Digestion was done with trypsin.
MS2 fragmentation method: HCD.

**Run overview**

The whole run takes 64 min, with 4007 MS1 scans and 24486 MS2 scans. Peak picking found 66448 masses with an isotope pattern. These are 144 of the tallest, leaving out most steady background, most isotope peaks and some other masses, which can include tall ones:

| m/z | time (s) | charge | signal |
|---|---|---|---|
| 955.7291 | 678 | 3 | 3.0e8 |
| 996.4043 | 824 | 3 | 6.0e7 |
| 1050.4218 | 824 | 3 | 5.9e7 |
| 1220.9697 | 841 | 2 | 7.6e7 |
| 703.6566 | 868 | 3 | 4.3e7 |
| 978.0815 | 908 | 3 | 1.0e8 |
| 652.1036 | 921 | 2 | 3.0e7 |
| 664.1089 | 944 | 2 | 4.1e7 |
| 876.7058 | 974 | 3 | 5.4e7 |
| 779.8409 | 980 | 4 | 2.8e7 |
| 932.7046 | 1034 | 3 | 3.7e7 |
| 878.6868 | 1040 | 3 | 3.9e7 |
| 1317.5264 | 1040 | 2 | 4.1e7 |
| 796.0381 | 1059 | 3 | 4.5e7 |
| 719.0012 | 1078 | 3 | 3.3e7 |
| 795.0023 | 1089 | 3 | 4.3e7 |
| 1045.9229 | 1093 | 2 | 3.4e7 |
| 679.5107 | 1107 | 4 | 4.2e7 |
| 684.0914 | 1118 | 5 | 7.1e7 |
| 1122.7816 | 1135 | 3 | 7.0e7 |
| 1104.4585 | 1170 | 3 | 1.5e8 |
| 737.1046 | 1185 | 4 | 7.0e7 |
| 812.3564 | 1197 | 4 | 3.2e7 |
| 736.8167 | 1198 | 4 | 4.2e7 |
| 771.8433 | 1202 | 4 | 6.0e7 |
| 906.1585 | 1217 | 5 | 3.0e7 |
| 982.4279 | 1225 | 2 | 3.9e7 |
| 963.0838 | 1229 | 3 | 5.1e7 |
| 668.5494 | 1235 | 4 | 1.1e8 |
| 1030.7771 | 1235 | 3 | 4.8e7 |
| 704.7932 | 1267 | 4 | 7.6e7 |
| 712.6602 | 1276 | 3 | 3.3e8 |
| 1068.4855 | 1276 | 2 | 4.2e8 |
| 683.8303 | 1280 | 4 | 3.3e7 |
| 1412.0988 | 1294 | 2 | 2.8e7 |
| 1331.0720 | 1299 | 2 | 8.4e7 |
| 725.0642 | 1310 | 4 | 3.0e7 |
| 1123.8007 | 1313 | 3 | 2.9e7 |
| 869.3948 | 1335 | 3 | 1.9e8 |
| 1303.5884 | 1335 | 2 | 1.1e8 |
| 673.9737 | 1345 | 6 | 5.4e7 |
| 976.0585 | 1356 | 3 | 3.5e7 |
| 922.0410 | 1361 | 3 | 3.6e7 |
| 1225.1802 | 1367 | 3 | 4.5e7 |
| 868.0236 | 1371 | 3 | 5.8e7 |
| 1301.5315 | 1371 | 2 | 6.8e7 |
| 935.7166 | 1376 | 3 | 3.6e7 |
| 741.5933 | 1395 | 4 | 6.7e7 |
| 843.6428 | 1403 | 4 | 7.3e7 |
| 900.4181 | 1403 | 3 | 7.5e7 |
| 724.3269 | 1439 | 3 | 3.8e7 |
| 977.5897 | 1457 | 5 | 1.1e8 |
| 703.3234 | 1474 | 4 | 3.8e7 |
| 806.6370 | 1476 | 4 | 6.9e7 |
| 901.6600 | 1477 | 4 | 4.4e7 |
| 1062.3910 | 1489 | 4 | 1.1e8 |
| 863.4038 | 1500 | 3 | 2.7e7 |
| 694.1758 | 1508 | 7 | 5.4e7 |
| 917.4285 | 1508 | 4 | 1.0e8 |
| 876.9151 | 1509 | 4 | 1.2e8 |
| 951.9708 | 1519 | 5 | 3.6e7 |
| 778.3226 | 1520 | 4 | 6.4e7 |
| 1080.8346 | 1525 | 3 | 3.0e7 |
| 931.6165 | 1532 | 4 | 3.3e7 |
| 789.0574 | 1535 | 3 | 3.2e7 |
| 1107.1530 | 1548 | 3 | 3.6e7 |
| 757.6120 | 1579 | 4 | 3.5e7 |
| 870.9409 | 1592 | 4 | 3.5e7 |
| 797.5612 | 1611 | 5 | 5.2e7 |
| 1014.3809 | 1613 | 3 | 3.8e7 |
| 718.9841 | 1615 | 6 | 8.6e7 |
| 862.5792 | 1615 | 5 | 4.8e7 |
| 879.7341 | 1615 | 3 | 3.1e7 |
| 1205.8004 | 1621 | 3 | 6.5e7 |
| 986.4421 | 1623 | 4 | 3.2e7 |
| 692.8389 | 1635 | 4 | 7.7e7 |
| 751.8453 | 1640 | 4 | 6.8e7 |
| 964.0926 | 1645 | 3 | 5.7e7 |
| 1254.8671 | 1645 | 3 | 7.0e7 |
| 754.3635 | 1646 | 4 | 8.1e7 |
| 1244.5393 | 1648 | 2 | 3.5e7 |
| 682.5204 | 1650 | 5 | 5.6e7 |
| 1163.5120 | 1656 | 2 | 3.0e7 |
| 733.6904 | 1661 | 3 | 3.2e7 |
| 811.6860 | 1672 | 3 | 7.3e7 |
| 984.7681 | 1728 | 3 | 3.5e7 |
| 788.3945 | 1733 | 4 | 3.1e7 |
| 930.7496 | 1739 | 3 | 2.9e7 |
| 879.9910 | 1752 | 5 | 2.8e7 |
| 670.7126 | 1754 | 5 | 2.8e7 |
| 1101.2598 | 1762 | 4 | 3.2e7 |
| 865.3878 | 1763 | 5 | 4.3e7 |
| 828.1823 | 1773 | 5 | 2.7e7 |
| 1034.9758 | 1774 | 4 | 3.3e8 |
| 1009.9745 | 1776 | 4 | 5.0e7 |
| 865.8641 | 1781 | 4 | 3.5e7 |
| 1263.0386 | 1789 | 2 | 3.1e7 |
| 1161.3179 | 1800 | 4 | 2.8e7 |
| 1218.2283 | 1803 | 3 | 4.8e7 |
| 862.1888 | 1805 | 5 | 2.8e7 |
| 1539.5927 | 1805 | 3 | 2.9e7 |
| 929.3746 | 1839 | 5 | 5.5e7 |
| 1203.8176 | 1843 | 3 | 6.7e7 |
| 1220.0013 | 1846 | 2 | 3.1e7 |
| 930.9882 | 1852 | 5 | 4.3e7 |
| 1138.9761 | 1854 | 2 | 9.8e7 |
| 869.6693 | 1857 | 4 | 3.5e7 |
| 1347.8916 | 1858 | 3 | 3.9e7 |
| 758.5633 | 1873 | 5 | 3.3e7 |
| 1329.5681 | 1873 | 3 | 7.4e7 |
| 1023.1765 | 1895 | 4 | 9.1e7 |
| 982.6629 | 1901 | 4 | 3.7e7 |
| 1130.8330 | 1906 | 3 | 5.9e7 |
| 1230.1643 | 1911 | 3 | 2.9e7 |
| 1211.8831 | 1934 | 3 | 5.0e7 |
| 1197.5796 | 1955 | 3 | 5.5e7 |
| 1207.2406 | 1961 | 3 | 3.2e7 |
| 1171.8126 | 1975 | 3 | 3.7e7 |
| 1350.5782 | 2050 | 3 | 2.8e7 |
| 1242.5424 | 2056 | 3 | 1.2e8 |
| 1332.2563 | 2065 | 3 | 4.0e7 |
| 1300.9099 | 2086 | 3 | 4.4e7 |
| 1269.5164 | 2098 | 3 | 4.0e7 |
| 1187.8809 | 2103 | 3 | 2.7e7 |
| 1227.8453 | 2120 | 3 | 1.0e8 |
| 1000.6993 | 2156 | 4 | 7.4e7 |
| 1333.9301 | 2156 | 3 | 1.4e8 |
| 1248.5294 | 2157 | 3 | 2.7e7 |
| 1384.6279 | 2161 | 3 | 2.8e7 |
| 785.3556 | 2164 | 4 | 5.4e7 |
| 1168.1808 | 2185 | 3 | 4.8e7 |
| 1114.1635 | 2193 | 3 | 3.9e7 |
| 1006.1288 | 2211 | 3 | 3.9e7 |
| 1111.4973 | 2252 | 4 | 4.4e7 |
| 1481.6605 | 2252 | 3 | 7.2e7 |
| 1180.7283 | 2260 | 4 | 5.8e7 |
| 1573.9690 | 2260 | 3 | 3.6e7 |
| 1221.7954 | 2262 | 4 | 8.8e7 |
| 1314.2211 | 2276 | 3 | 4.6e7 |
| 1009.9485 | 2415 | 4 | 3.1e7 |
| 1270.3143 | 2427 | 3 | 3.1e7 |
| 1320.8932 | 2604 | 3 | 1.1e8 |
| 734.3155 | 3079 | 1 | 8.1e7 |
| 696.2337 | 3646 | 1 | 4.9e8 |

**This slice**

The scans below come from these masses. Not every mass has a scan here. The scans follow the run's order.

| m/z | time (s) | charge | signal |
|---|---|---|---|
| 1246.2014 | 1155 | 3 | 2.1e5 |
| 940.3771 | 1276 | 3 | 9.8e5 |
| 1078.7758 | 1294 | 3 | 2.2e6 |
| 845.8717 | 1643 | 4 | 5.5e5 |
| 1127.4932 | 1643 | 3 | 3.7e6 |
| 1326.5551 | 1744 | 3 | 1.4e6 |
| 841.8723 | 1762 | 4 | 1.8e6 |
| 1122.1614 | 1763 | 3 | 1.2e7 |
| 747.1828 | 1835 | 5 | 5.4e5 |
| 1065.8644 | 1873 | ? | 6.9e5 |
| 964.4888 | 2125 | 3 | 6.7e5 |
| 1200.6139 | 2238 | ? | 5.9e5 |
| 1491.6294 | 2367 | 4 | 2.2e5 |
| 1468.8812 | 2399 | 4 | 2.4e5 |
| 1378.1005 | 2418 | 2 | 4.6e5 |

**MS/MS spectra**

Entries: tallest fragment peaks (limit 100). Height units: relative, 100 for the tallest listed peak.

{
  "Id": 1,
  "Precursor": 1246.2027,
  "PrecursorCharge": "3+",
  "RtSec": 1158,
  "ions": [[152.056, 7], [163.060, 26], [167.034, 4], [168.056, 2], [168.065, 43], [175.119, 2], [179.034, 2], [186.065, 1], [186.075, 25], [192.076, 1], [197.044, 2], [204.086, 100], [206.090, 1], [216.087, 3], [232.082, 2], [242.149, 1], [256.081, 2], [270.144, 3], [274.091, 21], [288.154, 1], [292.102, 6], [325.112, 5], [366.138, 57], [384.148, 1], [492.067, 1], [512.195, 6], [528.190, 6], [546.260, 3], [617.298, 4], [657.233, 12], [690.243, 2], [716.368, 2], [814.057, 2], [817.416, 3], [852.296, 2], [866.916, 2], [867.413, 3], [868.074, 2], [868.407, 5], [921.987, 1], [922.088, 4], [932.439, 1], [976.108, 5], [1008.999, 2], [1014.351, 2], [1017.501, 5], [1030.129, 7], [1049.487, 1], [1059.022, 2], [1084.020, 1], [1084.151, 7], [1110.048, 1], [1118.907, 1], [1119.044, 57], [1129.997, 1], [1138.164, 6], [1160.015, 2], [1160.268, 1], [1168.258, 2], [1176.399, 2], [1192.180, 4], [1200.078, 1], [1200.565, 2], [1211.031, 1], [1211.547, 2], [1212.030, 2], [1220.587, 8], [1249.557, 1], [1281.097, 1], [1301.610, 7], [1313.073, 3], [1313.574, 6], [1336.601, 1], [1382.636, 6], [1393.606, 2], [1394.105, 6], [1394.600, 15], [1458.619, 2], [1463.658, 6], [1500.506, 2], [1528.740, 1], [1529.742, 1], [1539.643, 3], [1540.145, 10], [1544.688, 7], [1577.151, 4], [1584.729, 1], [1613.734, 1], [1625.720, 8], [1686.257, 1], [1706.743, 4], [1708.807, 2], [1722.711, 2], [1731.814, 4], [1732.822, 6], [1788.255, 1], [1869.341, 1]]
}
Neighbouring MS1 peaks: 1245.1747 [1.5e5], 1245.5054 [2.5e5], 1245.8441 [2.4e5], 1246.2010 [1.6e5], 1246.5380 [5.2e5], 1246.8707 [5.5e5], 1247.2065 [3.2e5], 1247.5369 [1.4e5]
First choice: ISSLQTTEKNDTVAGQGER, glycosylated (about 1703 Da of glycan, composition uncertain)
Confidence: strong, 90%
Identified fragments: 175.119 -> y1; 546.260 -> y5; 617.298 -> y6; 716.368 -> y7; 817.416 -> y8; 932.439 -> y9; 288.154 -> b3; 270.144 -> b3-H2O; 1200.565 -> b11-NH3; 1301.610 -> b12-NH3; 1528.740 -> b15-NH3; 168.065 -> HexNAc-2H2O oxonium; 186.075 -> HexNAc-H2O oxonium; 204.086 -> HexNAc oxonium; 366.138 -> HexHexNAc oxonium; 528.190 -> Hex2HexNAc oxonium; 814.057 -> Y2+++; 868.074 -> Y3+++; 922.088 -> Y4+++; 976.108 -> Y5+++; 1017.501 -> Y0++; 1119.044 -> Y1++; 1220.587 -> Y2++; 1382.636 -> Y4++; 1463.658 -> Y5++; 242.149 -> int(LQ); 868.407 -> Y3+++ M+1; 1529.742 -> b15-NH3 M+1

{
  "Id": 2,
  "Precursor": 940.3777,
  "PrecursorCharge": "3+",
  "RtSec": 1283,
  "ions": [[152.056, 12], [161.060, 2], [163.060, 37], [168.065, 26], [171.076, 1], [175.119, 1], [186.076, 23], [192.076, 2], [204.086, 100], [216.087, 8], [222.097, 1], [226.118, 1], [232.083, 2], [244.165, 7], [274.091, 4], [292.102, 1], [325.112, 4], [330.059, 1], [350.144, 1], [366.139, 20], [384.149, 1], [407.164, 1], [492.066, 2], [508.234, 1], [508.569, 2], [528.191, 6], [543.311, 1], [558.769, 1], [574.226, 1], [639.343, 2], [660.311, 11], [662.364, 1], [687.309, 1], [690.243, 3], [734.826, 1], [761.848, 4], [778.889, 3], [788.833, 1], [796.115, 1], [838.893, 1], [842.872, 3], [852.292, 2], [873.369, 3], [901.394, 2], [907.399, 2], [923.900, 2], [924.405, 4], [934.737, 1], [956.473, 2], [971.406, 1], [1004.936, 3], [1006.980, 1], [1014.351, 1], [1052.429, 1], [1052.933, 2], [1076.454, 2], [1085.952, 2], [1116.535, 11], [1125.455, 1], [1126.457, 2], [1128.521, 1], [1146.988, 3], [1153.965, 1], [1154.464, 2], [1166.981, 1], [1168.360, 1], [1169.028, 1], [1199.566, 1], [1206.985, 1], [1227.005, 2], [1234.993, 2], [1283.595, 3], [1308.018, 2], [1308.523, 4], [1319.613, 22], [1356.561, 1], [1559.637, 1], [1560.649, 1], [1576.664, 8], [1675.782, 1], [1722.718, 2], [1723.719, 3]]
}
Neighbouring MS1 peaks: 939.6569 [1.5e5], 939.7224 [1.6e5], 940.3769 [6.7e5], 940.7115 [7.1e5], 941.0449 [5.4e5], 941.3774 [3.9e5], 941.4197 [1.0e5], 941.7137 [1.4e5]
First choice: NEC(+57.02)GILADPK plus an N-glycan near 1703 Da; its composition is open
Confidence: strong, 90%
Identified fragments: 244.165 -> y2; 543.311 -> y5; 574.226 -> b5; 687.309 -> b6; 873.369 -> b8; 168.065 -> HexNAc-2H2O oxonium; 186.076 -> HexNAc-H2O oxonium; 204.086 -> HexNAc oxonium; 366.139 -> HexHexNAc oxonium; 508.234 -> Y2+++; 528.191 -> Hex2HexNAc oxonium; 558.769 -> Y0++; 660.311 -> Y1++; 761.848 -> Y2++; 842.872 -> Y3++; 923.900 -> Y4++; 1116.535 -> Y0; 1319.613 -> Y1; 508.569 -> Y2+++ M+1; 924.405 -> Y4++ M+1

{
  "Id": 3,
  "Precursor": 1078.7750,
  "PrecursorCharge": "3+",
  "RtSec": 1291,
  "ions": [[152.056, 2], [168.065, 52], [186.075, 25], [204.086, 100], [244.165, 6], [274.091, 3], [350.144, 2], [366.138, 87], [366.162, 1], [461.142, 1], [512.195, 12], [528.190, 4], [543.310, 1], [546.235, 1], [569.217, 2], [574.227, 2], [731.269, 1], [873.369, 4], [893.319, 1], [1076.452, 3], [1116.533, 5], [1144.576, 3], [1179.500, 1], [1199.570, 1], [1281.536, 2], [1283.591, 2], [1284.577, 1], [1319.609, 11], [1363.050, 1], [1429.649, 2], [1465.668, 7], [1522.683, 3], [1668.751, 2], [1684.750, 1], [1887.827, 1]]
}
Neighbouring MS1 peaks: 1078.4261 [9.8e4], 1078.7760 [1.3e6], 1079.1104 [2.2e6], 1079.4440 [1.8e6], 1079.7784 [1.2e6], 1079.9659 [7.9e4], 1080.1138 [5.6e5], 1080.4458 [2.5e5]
First choice: NEC(+57.02)GILADPK plus an N-glycan near 2118 Da; its composition is open
Confidence: strong, 90%
Identified fragments: 244.165 -> y2; 543.310 -> y5; 461.142 -> b4; 574.227 -> b5; 873.369 -> b8; 546.235 -> a5; 168.065 -> HexNAc-2H2O oxonium; 186.075 -> HexNAc-H2O oxonium; 204.086 -> HexNAc oxonium; 366.138 -> HexHexNAc oxonium; 512.195 -> HexHexNAcFuc oxonium; 528.190 -> Hex2HexNAc oxonium; 1116.533 -> Y0; 1319.609 -> Y1; 1465.668 -> Y1+Fuc; 1522.683 -> Y2; 1668.751 -> Y2+Fuc; 1684.750 -> Y3

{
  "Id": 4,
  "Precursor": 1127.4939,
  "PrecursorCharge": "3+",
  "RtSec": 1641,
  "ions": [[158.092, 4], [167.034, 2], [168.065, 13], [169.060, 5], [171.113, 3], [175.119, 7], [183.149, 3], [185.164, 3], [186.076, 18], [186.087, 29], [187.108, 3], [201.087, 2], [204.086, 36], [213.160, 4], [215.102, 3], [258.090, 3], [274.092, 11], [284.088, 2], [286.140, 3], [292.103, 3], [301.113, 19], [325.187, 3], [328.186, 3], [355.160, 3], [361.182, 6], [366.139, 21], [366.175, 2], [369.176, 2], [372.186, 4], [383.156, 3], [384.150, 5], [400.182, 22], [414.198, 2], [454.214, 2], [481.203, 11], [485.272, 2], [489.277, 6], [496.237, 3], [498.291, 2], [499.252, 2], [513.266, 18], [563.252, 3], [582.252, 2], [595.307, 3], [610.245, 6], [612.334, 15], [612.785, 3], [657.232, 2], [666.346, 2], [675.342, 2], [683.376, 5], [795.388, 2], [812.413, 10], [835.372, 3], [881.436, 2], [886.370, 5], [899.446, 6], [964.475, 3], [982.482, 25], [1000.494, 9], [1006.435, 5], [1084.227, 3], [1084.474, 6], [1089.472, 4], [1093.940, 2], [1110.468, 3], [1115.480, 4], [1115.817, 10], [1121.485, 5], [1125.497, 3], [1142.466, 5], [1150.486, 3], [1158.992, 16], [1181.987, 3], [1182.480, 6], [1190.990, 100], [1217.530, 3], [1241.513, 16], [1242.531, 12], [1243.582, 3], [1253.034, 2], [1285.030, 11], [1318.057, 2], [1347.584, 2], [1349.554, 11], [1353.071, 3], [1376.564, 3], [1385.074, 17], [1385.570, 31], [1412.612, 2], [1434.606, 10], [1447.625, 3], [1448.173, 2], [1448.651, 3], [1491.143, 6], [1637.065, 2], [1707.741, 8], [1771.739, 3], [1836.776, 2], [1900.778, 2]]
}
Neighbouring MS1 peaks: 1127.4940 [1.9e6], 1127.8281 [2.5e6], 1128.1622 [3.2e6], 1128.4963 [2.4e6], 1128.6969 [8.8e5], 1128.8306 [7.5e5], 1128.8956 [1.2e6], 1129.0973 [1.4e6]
First choice: NADVLVAESTPPGNDEPYTEQM(+15.99)GNC(+57.02)GEKGER
Confidence: very strong, 99%
Identified fragments: 175.119 -> y1; 361.182 -> y3; 489.277 -> y4; 675.342 -> y6; 835.372 -> y7; 1006.435 -> y9; 1771.739 -> y15; 886.370 -> y15++; 1900.778 -> y16; 1093.940 -> y19++; 1142.466 -> y20++; 1190.990 -> y21++; 1241.513 -> y22++; 1285.030 -> y23++; 1349.554 -> y24++; 1385.074 -> y25++; 1434.606 -> y26++; 1491.143 -> y27++; 1089.472 -> y30+++; 186.087 -> b2; 301.113 -> b3; 400.182 -> b4; 513.266 -> b5; 612.334 -> b6; 683.376 -> b7; 812.413 -> b8; 899.446 -> b9; 1000.494 -> b10; 1217.530 -> y11-CH4SO; 1447.625 -> y13-CH4SO; 1707.741 -> y15-CH4SO; 1836.776 -> y16-CH4SO; 1110.468 -> y20-CH4SO++; 1158.992 -> y21-CH4SO++; 1181.987 -> y21-H2O++; 1182.480 -> y21-NH3++; 1253.034 -> y23-CH4SO++; 1353.071 -> y25-CH4SO++; 1376.564 -> y25-NH3++; 169.060 -> b2-NH3; 284.088 -> b3-NH3; 383.156 -> b4-NH3; 496.237 -> b5-NH3; 595.307 -> b6-NH3; 666.346 -> b7-NH3; 795.388 -> b8-NH3; 881.436 -> b9-H2O; 982.482 -> b10-H2O; 158.092 -> a2; 372.186 -> a4; 485.272 -> a5; 1121.485 -> prec-H2O+++; 171.113 -> int(VA); 185.164 -> int(VL-CO); 187.108 -> int(DV-CO); 201.087 -> int(AE); 213.160 -> int(VL); 215.102 -> int(DV); 286.140 -> int(ADV); 328.186 -> int(DVL); 366.175 -> int(PPGN); 384.150 -> int(PGND); 481.203 -> int(PPGND); 610.245 -> int(PPGNDE); 1385.570 -> y25++ M+1

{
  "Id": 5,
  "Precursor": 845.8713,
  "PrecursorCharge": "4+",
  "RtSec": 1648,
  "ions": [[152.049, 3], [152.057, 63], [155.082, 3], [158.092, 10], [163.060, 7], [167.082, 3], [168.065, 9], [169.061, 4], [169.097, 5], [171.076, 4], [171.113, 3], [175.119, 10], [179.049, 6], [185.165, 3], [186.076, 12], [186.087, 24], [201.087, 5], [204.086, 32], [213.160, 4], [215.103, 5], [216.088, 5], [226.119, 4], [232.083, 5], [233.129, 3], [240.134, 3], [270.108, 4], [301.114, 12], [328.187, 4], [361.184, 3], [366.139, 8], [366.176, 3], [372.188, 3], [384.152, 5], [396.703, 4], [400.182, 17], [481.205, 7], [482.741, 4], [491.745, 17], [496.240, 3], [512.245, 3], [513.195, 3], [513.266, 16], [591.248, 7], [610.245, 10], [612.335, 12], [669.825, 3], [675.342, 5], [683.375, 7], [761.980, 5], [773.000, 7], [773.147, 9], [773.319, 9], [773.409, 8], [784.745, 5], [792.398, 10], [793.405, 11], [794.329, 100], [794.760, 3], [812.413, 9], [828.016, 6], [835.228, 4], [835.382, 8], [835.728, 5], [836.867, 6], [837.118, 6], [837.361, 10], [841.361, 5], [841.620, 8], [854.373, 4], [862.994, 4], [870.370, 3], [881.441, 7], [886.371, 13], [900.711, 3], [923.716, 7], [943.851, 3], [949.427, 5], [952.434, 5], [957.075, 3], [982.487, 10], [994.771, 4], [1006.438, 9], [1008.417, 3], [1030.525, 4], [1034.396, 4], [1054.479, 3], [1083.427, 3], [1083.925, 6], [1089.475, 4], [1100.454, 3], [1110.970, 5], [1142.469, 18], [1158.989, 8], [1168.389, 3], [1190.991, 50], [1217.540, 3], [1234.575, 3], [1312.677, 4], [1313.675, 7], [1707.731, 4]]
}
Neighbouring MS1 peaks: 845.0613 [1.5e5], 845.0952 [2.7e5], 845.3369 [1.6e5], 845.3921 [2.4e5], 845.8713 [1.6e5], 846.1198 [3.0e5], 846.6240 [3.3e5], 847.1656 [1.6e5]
The same neutral mass as scan 4, at another charge and at about the same time. Recurring here: that scan's y1, y3, y6, y9, y15++, y20++, y21++ and y30+++.
First choice: NADVLVAESTPPGNDEPYTEQM(+15.99)GNC(+57.02)GEKGER
Confidence: very strong, 99%
Identified fragments: 175.119 -> y1; 361.184 -> y3; 675.342 -> y6; 1006.438 -> y9; 886.371 -> y15++; 591.248 -> y15+++; 1142.469 -> y20++; 761.980 -> y20+++; 1190.991 -> y21++; 794.329 -> y21+++; 828.016 -> y22+++; 923.716 -> y25+++; 1089.475 -> y30+++; 186.087 -> b2; 301.114 -> b3; 400.182 -> b4; 513.266 -> b5; 612.335 -> b6; 683.375 -> b7; 812.413 -> b8; 1217.540 -> y11-CH4SO; 1707.731 -> y15-CH4SO; 854.373 -> y15-CH4SO++; 1158.989 -> y21-CH4SO++; 169.061 -> b2-NH3; 496.240 -> b5-NH3; 881.441 -> b9-H2O; 982.487 -> b10-H2O; 158.092 -> a2; 372.188 -> a4; 841.361 -> prec-H2O++++; 841.620 -> prec-NH3++++; 155.082 -> int(PG); 171.113 -> int(VA); 185.165 -> int(VL-CO); 201.087 -> int(AE); 213.160 -> int(VL); 215.103 -> int(DV); 328.187 -> int(DVL); 366.176 -> int(PPGN); 384.152 -> int(PGND); 481.205 -> int(PPGND); 513.195 -> int(PGNDE); 610.245 -> int(PPGNDE)

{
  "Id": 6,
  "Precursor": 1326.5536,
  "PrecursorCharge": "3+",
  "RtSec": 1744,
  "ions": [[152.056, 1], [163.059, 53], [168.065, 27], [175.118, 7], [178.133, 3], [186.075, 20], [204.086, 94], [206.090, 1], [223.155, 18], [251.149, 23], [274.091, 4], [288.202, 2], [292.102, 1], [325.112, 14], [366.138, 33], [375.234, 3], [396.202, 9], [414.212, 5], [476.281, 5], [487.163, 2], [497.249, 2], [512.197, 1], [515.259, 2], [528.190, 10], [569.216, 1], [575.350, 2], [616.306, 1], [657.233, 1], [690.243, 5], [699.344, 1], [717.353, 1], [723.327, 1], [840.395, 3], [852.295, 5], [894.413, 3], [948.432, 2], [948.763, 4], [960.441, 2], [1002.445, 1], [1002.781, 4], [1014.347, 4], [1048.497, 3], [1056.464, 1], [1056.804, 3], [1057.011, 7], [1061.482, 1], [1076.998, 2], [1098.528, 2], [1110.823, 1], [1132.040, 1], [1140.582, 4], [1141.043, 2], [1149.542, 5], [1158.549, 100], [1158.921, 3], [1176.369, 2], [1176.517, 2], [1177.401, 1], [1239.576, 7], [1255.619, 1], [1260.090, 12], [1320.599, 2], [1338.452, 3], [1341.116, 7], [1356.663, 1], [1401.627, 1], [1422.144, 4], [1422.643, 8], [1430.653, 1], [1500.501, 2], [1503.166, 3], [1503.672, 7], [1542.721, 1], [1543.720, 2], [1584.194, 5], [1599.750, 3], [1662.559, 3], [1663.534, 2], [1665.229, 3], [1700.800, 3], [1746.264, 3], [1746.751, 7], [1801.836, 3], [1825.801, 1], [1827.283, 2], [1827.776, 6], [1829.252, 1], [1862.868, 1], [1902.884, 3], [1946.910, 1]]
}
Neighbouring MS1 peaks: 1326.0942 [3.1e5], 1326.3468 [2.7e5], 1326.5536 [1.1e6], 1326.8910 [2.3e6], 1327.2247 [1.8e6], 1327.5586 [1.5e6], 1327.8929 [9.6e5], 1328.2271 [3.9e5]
First choice: HLYTTTGGETDFTNVTSLR carrying about 1865 Da of N-glycan of unsettled composition
Confidence: strong, 90%
Identified fragments: 175.118 -> y1; 288.202 -> y2; 375.234 -> y3; 476.281 -> y4; 575.350 -> y5; 1862.868 -> y17; 251.149 -> b2; 414.212 -> b3; 515.259 -> b4; 616.306 -> b5; 717.353 -> b6; 960.441 -> b9; 1061.482 -> b10; 1176.517 -> b11; 1825.801 -> b17; 396.202 -> b3-H2O; 497.249 -> b4-H2O; 223.155 -> a2; 168.065 -> HexNAc-2H2O oxonium; 186.075 -> HexNAc-H2O oxonium; 204.086 -> HexNAc oxonium; 366.138 -> HexHexNAc oxonium; 528.190 -> Hex2HexNAc oxonium; 840.395 -> Y2+++; 894.413 -> Y3+++; 948.432 -> Y4+++; 1002.445 -> Y5+++; 1057.011 -> Y0++; 1158.549 -> Y1++; 1260.090 -> Y2++; 1341.116 -> Y3++; 1422.144 -> Y4++; 1503.166 -> Y5++; 948.763 -> Y4+++ M+1; 1002.781 -> Y5+++ M+1; 1422.643 -> Y4++ M+1; 1503.672 -> Y5++ M+1

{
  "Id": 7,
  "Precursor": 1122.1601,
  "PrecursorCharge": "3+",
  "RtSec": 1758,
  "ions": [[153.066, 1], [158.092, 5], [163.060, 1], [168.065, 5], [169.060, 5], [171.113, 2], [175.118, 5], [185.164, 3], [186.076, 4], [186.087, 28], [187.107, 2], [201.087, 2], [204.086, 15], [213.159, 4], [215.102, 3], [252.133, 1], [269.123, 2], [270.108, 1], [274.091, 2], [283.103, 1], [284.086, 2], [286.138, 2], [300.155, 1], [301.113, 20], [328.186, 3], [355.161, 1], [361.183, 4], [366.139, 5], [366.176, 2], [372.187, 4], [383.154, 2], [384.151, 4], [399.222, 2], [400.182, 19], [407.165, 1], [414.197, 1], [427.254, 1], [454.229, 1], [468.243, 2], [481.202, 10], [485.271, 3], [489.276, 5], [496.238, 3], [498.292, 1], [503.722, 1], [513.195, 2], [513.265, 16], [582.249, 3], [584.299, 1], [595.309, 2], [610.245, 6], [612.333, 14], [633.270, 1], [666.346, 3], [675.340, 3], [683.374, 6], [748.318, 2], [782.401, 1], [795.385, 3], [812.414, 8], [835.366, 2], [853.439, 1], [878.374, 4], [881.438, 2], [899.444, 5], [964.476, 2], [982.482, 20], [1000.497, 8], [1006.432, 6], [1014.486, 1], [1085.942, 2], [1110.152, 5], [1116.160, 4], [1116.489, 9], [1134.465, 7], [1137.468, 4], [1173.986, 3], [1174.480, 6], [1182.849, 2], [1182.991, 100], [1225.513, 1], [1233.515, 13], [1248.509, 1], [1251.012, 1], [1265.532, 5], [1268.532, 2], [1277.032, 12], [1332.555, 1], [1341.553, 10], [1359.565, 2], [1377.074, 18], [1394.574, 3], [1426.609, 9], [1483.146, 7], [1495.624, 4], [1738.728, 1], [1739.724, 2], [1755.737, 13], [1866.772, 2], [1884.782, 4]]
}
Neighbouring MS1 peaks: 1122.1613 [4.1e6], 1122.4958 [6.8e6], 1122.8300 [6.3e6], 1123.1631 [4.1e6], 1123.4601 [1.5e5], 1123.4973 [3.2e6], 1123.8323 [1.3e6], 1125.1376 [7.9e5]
Relative to scan 5, this peptide measures about 16.00 Da lighter. Shared peaks include that scan's b5, b6, b7, b8, y1, y3, y6 and y9. Moved by the same mass, divided by the ion's charge: scan 5's y15++ to 878.374, y20++ to 1134.465, y21++ to 1182.991.
First choice: NADVLVAESTPPGNDEPYTEQMGNC(+57.02)GEKGER
Confidence: very strong, 99%
Identified fragments: 175.118 -> y1; 361.183 -> y3; 489.276 -> y4; 675.340 -> y6; 835.366 -> y7; 1006.432 -> y9; 503.722 -> y9++; 1137.468 -> y10; 1265.532 -> y11; 633.270 -> y11++; 1394.574 -> y12; 1495.624 -> y13; 748.318 -> y13++; 1755.737 -> y15; 878.374 -> y15++; 1884.782 -> y16; 1085.942 -> y19++; 1134.465 -> y20++; 1182.991 -> y21++; 1233.515 -> y22++; 1277.032 -> y23++; 1341.553 -> y24++; 1377.074 -> y25++; 1426.609 -> y26++; 1483.146 -> y27++; 186.087 -> b2; 301.113 -> b3; 400.182 -> b4; 513.265 -> b5; 612.333 -> b6; 683.374 -> b7; 812.414 -> b8; 899.444 -> b9; 1000.497 -> b10; 1248.509 -> y11-NH3; 1866.772 -> y16-H2O; 1173.986 -> y21-H2O++; 1174.480 -> y21-NH3++; 1332.555 -> y24-H2O++; 169.060 -> b2-NH3; 283.103 -> b3-H2O; 284.086 -> b3-NH3; 383.154 -> b4-NH3; 496.238 -> b5-NH3; 595.309 -> b6-NH3; 666.346 -> b7-NH3; 795.385 -> b8-NH3; 881.438 -> b9-H2O; 982.482 -> b10-H2O; 158.092 -> a2; 372.187 -> a4; 485.271 -> a5; 1116.160 -> prec-H2O+++; 1116.489 -> prec-NH3+++; 171.113 -> int(VA); 185.164 -> int(VL-CO); 187.107 -> int(DV-CO); 201.087 -> int(AE); 213.159 -> int(VL); 215.102 -> int(DV); 252.133 -> int(PPG); 269.123 -> int(PGN); 286.138 -> int(ADV); 300.155 -> int(VAE); 328.186 -> int(DVL); 366.176 -> int(PPGN); 384.151 -> int(PGND); 399.222 -> int(ADVL); 427.254 -> int(DVLV); 481.202 -> int(PPGND); 513.195 -> int(PGNDE); 610.245 -> int(PPGNDE)

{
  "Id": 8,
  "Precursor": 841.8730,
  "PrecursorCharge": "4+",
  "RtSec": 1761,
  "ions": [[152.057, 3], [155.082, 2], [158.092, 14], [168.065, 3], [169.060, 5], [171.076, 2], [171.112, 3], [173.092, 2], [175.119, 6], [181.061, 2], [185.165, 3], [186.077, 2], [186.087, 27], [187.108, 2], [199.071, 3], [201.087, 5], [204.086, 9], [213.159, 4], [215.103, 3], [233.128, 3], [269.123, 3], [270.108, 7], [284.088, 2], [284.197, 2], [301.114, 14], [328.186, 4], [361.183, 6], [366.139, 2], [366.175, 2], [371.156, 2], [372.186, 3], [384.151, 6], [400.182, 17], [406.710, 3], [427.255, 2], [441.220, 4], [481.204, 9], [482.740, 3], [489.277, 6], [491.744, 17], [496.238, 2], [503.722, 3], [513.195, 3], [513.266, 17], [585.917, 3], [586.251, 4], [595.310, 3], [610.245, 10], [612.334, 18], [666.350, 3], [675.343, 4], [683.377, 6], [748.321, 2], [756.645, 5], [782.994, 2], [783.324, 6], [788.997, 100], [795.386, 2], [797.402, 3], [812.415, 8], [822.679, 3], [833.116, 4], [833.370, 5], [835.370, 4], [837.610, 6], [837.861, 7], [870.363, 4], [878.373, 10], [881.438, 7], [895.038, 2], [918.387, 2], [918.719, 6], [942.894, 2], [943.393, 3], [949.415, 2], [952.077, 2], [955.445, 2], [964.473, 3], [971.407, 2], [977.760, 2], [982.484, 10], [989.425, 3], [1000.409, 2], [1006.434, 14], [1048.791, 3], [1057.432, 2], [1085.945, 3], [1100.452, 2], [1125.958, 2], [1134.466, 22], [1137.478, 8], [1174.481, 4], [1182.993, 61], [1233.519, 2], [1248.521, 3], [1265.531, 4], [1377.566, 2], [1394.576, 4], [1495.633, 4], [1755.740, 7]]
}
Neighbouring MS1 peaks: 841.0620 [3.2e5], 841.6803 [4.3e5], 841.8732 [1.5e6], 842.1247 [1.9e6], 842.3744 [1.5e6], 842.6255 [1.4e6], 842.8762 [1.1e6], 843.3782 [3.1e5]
The same neutral mass as scan 7, in a different charge state and at about the same time. Shared peaks include scan 7's y13, y13++, y15, y15++, y19++, y20++, y21++ and y22++.
First choice: NADVLVAESTPPGNDEPYTEQMGNC(+57.02)GEKGER
Confidence: very strong, 99%
Identified fragments: 175.119 -> y1; 361.183 -> y3; 489.277 -> y4; 675.343 -> y6; 835.370 -> y7; 949.415 -> y8; 1006.434 -> y9; 503.722 -> y9++; 1137.478 -> y10; 1265.531 -> y11; 1394.576 -> y12; 1495.633 -> y13; 748.321 -> y13++; 1755.740 -> y15; 878.373 -> y15++; 585.917 -> y15+++; 942.894 -> y16++; 1000.409 -> y17++; 1057.432 -> y18++; 1085.945 -> y19++; 1134.466 -> y20++; 756.645 -> y20+++; 1182.993 -> y21++; 788.997 -> y21+++; 1233.519 -> y22++; 822.679 -> y22+++; 918.387 -> y25+++; 186.087 -> b2; 301.114 -> b3; 400.182 -> b4; 513.266 -> b5; 612.334 -> b6; 683.377 -> b7; 812.415 -> b8; 1125.958 -> y20-NH3++; 1174.481 -> y21-NH3++; 169.060 -> b2-NH3; 284.088 -> b3-NH3; 496.238 -> b5-NH3; 595.310 -> b6-NH3; 666.350 -> b7-NH3; 795.386 -> b8-NH3; 881.438 -> b9-H2O; 982.484 -> b10-H2O; 158.092 -> a2; 372.186 -> a4; 837.610 -> prec-NH3++++; 155.082 -> int(PG); 171.112 -> int(VA); 173.092 -> int(AE-CO); 185.165 -> int(VL-CO); 187.108 -> int(DV-CO); 201.087 -> int(AE); 213.159 -> int(VL); 215.103 -> int(DV); 269.123 -> int(PGN); 284.197 -> int(LVA); 328.186 -> int(DVL); 366.175 -> int(PPGN); 384.151 -> int(PGND); 427.255 -> int(DVLV); 481.204 -> int(PPGND); 513.195 -> int(PGNDE); 610.245 -> int(PPGNDE); 586.251 -> y15+++ M+1; 837.861 -> prec-NH3++++ M+1; 918.719 -> y25+++ M+1; 943.393 -> y16++ M+1

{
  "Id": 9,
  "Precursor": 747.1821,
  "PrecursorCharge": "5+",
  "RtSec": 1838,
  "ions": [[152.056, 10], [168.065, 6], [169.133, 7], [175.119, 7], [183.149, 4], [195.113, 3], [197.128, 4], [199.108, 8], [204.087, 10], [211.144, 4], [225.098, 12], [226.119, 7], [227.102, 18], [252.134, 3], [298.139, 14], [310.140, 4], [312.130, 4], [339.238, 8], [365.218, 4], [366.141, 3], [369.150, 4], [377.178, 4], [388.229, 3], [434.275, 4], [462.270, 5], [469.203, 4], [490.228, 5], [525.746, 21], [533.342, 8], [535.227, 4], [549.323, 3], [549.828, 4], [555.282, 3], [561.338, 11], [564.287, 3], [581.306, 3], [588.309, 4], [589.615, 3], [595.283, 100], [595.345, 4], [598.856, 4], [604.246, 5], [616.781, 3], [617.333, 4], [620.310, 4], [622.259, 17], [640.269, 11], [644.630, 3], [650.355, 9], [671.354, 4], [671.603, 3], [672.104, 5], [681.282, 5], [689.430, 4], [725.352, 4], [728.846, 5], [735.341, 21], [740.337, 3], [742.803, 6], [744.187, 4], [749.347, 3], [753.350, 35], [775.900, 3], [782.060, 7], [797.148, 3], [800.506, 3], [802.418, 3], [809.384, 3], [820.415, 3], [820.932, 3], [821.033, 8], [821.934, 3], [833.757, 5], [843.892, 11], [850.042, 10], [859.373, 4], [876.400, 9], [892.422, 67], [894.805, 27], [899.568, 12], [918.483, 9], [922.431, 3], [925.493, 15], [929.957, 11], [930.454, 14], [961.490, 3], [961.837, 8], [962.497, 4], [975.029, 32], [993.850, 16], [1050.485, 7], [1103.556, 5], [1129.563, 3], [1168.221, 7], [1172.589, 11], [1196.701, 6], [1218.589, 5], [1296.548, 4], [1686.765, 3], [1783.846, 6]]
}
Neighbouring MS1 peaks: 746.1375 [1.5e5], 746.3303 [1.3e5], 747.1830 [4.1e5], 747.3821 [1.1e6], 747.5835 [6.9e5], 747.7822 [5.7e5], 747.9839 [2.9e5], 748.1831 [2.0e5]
First choice: SHSGPSSLPEAPLKPPGPLVPPDQQDKVQC(+57.02)AEVNR
Confidence: very strong, 99%
Identified fragments: 175.119 -> y1; 388.229 -> y3; 588.309 -> y5; 876.400 -> y7; 1103.556 -> y9; 1218.589 -> y10; 843.892 -> y14++; 1783.846 -> y15; 892.422 -> y15++; 595.283 -> y15+++; 1172.589 -> y21++; 782.060 -> y21+++; 894.805 -> y24+++; 918.483 -> y25+++; 961.490 -> y26+++; 993.850 -> y27+++; 225.098 -> b2; 312.130 -> b3; 369.150 -> b4; 640.269 -> b7; 753.350 -> b8; 377.178 -> b8++; 490.228 -> b10++; 1050.485 -> b11; 525.746 -> b11++; 820.415 -> b17++; 925.493 -> b19++; 617.333 -> b19+++; 975.029 -> b20++; 650.355 -> b20+++; 859.373 -> y7-NH3; 728.846 -> y12-H2O++; 535.227 -> b6-H2O; 622.259 -> b7-H2O; 735.341 -> b8-H2O; 725.352 -> a8; 169.133 -> int(VP-CO); 183.149 -> int(LP-CO); 195.113 -> int(PP); 197.128 -> int(VP); 199.108 -> int(PE-CO); 211.144 -> int(LP); 227.102 -> int(PE); 252.134 -> int(PPG); 298.139 -> int(PEA); 310.140 -> int(PPD); 339.238 -> int(PLK); 365.218 -> int(PGPL); 462.270 -> int(PPGPL); 469.203 -> int(PDQQ); 533.342 -> int(PLKPP); 561.338 -> int(PPGPLV); 681.282 -> int(PPDQQD)

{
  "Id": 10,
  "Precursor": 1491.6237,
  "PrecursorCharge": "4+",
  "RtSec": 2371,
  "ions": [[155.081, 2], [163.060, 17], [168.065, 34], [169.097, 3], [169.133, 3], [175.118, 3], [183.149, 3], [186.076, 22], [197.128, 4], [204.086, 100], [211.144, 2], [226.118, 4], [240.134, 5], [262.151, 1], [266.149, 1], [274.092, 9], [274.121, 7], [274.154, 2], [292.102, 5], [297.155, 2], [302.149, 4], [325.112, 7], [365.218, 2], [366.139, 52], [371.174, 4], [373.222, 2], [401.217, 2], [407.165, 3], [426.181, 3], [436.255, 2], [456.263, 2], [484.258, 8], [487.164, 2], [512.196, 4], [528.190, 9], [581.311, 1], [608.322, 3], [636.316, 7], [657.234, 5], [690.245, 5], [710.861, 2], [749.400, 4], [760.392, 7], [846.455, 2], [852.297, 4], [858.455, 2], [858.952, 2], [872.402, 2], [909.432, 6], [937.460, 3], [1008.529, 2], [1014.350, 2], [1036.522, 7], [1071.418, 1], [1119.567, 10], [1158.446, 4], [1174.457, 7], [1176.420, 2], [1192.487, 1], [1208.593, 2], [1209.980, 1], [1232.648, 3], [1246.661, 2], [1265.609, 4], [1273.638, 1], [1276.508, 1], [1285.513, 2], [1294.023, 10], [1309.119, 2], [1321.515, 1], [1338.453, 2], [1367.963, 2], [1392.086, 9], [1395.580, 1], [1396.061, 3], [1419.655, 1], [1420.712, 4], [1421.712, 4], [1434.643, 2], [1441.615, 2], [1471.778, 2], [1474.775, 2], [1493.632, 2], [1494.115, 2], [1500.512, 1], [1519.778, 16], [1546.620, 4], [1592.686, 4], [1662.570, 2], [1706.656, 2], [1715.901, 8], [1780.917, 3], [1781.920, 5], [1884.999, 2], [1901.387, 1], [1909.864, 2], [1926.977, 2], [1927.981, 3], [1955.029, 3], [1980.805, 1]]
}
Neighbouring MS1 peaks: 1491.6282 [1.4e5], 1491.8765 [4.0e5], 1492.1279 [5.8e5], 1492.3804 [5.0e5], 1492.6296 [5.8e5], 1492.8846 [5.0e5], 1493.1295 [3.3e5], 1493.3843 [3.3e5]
First choice: none found

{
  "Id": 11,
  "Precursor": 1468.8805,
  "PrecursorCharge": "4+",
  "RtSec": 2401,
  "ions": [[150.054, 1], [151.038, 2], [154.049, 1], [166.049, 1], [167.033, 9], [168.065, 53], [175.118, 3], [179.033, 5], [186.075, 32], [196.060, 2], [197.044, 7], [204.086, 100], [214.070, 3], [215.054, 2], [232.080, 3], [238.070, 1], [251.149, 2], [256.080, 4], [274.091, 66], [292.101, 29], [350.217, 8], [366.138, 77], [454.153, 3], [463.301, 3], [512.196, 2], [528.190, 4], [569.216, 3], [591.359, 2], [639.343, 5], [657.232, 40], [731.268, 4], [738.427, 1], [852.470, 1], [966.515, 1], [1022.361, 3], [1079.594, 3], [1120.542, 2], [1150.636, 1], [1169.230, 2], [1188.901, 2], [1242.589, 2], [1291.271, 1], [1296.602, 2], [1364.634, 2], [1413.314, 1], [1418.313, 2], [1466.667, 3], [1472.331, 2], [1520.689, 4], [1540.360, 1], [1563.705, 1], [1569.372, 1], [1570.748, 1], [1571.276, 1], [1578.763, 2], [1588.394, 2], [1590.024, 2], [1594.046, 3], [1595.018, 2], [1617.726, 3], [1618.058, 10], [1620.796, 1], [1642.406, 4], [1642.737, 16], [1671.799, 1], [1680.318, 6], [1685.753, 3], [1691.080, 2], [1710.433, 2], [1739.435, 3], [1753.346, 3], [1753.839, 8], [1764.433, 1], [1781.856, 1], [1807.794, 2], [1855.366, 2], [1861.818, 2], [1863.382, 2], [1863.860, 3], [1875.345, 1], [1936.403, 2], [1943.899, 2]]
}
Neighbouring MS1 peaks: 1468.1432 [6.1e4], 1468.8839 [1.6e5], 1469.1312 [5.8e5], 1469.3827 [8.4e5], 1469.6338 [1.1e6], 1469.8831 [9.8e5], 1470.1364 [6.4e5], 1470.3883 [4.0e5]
First choice: VIHLQFNNIASITDDTFC(+57.02)KAN(+2715.96)DTSYIR
Confidence: strong, 90%
Identified fragments: 175.118 -> y1; 639.343 -> y5; 350.217 -> b3; 463.301 -> b4; 591.359 -> b5; 738.427 -> b6; 852.470 -> b7; 966.515 -> b8; 1079.594 -> b9; 1150.636 -> b10; 168.065 -> HexNAc-2H2O oxonium; 186.075 -> HexNAc-H2O oxonium; 204.086 -> HexNAc oxonium; 274.091 -> NeuAc-H2O oxonium; 292.101 -> NeuAc oxonium; 366.138 -> HexHexNAc oxonium; 512.196 -> HexHexNAcFuc oxonium; 528.190 -> Hex2HexNAc oxonium; 657.232 -> HexHexNAcNeuAc oxonium; 1120.542 -> Y1+++; 1169.230 -> Y1+Fuc+++; 1578.763 -> Y0++; 1680.318 -> Y1++; 1753.346 -> Y1+Fuc++; 1781.856 -> Y2++; 1943.899 -> Y4++; 251.149 -> int(IH); 1753.839 -> Y1+Fuc++ M+1

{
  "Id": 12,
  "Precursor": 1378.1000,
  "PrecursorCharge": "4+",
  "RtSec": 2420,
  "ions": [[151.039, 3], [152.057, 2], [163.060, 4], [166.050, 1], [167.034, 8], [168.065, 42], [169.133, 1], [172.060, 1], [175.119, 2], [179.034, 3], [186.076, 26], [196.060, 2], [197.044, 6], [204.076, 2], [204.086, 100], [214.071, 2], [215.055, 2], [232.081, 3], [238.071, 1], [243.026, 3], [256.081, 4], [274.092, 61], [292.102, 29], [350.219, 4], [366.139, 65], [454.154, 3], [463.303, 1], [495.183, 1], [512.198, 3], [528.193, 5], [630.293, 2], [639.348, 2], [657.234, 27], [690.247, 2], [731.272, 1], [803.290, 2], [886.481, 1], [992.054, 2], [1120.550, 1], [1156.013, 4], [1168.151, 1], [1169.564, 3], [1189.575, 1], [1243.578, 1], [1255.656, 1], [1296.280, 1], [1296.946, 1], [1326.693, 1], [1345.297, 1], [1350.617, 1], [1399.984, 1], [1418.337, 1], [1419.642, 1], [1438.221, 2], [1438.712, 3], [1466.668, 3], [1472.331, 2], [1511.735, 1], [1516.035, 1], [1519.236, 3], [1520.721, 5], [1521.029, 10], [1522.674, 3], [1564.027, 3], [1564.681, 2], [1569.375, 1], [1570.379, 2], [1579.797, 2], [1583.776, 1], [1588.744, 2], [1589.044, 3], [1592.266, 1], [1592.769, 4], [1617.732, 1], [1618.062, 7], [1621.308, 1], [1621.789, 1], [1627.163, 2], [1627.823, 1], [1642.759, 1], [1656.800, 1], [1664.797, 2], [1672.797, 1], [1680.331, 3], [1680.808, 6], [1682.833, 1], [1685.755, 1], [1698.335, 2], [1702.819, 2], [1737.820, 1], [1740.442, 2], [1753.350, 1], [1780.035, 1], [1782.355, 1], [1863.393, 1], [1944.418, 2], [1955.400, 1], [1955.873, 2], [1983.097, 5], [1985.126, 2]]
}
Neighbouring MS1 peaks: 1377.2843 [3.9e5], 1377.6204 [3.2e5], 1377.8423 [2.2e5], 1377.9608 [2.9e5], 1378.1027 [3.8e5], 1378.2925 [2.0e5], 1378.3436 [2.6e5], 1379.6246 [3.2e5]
First choice: unidentified

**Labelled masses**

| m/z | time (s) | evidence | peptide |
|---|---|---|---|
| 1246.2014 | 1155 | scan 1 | ISSLQTTEKNDTVAGQGER, glycosylated (about 1703 Da of glycan, composition uncertain) |
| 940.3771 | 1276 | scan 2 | NEC(+57.02)GILADPK with an N-glycan of about 1703 Da, composition not settled |
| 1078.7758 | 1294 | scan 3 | NEC(+57.02)GILADPK plus an N-glycan near 2118 Da; its composition is open |
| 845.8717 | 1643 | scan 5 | NADVLVAESTPPGNDEPYTEQM(+15.99)GNC(+57.02)GEKGER |
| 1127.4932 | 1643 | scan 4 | NADVLVAESTPPGNDEPYTEQM(+15.99)GNC(+57.02)GEKGER |
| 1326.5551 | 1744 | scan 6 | HLYTTTGGETDFTNVTSLR plus an N-glycan near 1865 Da; its composition is open |
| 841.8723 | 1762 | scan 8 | NADVLVAESTPPGNDEPYTEQMGNC(+57.02)GEKGER |
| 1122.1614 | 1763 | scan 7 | NADVLVAESTPPGNDEPYTEQMGNC(+57.02)GEKGER |
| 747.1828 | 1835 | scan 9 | SHSGPSSLPEAPLKPPGPLVPPDQQDKVQC(+57.02)AEVNR |
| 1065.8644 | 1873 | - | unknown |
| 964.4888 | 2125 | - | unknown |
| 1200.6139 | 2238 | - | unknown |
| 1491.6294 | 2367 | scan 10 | unknown |
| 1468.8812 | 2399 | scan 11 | VIHLQFNNIASITDDTFC(+57.02)KAN(+2715.96)DTSYIR |
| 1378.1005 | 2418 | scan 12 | unknown |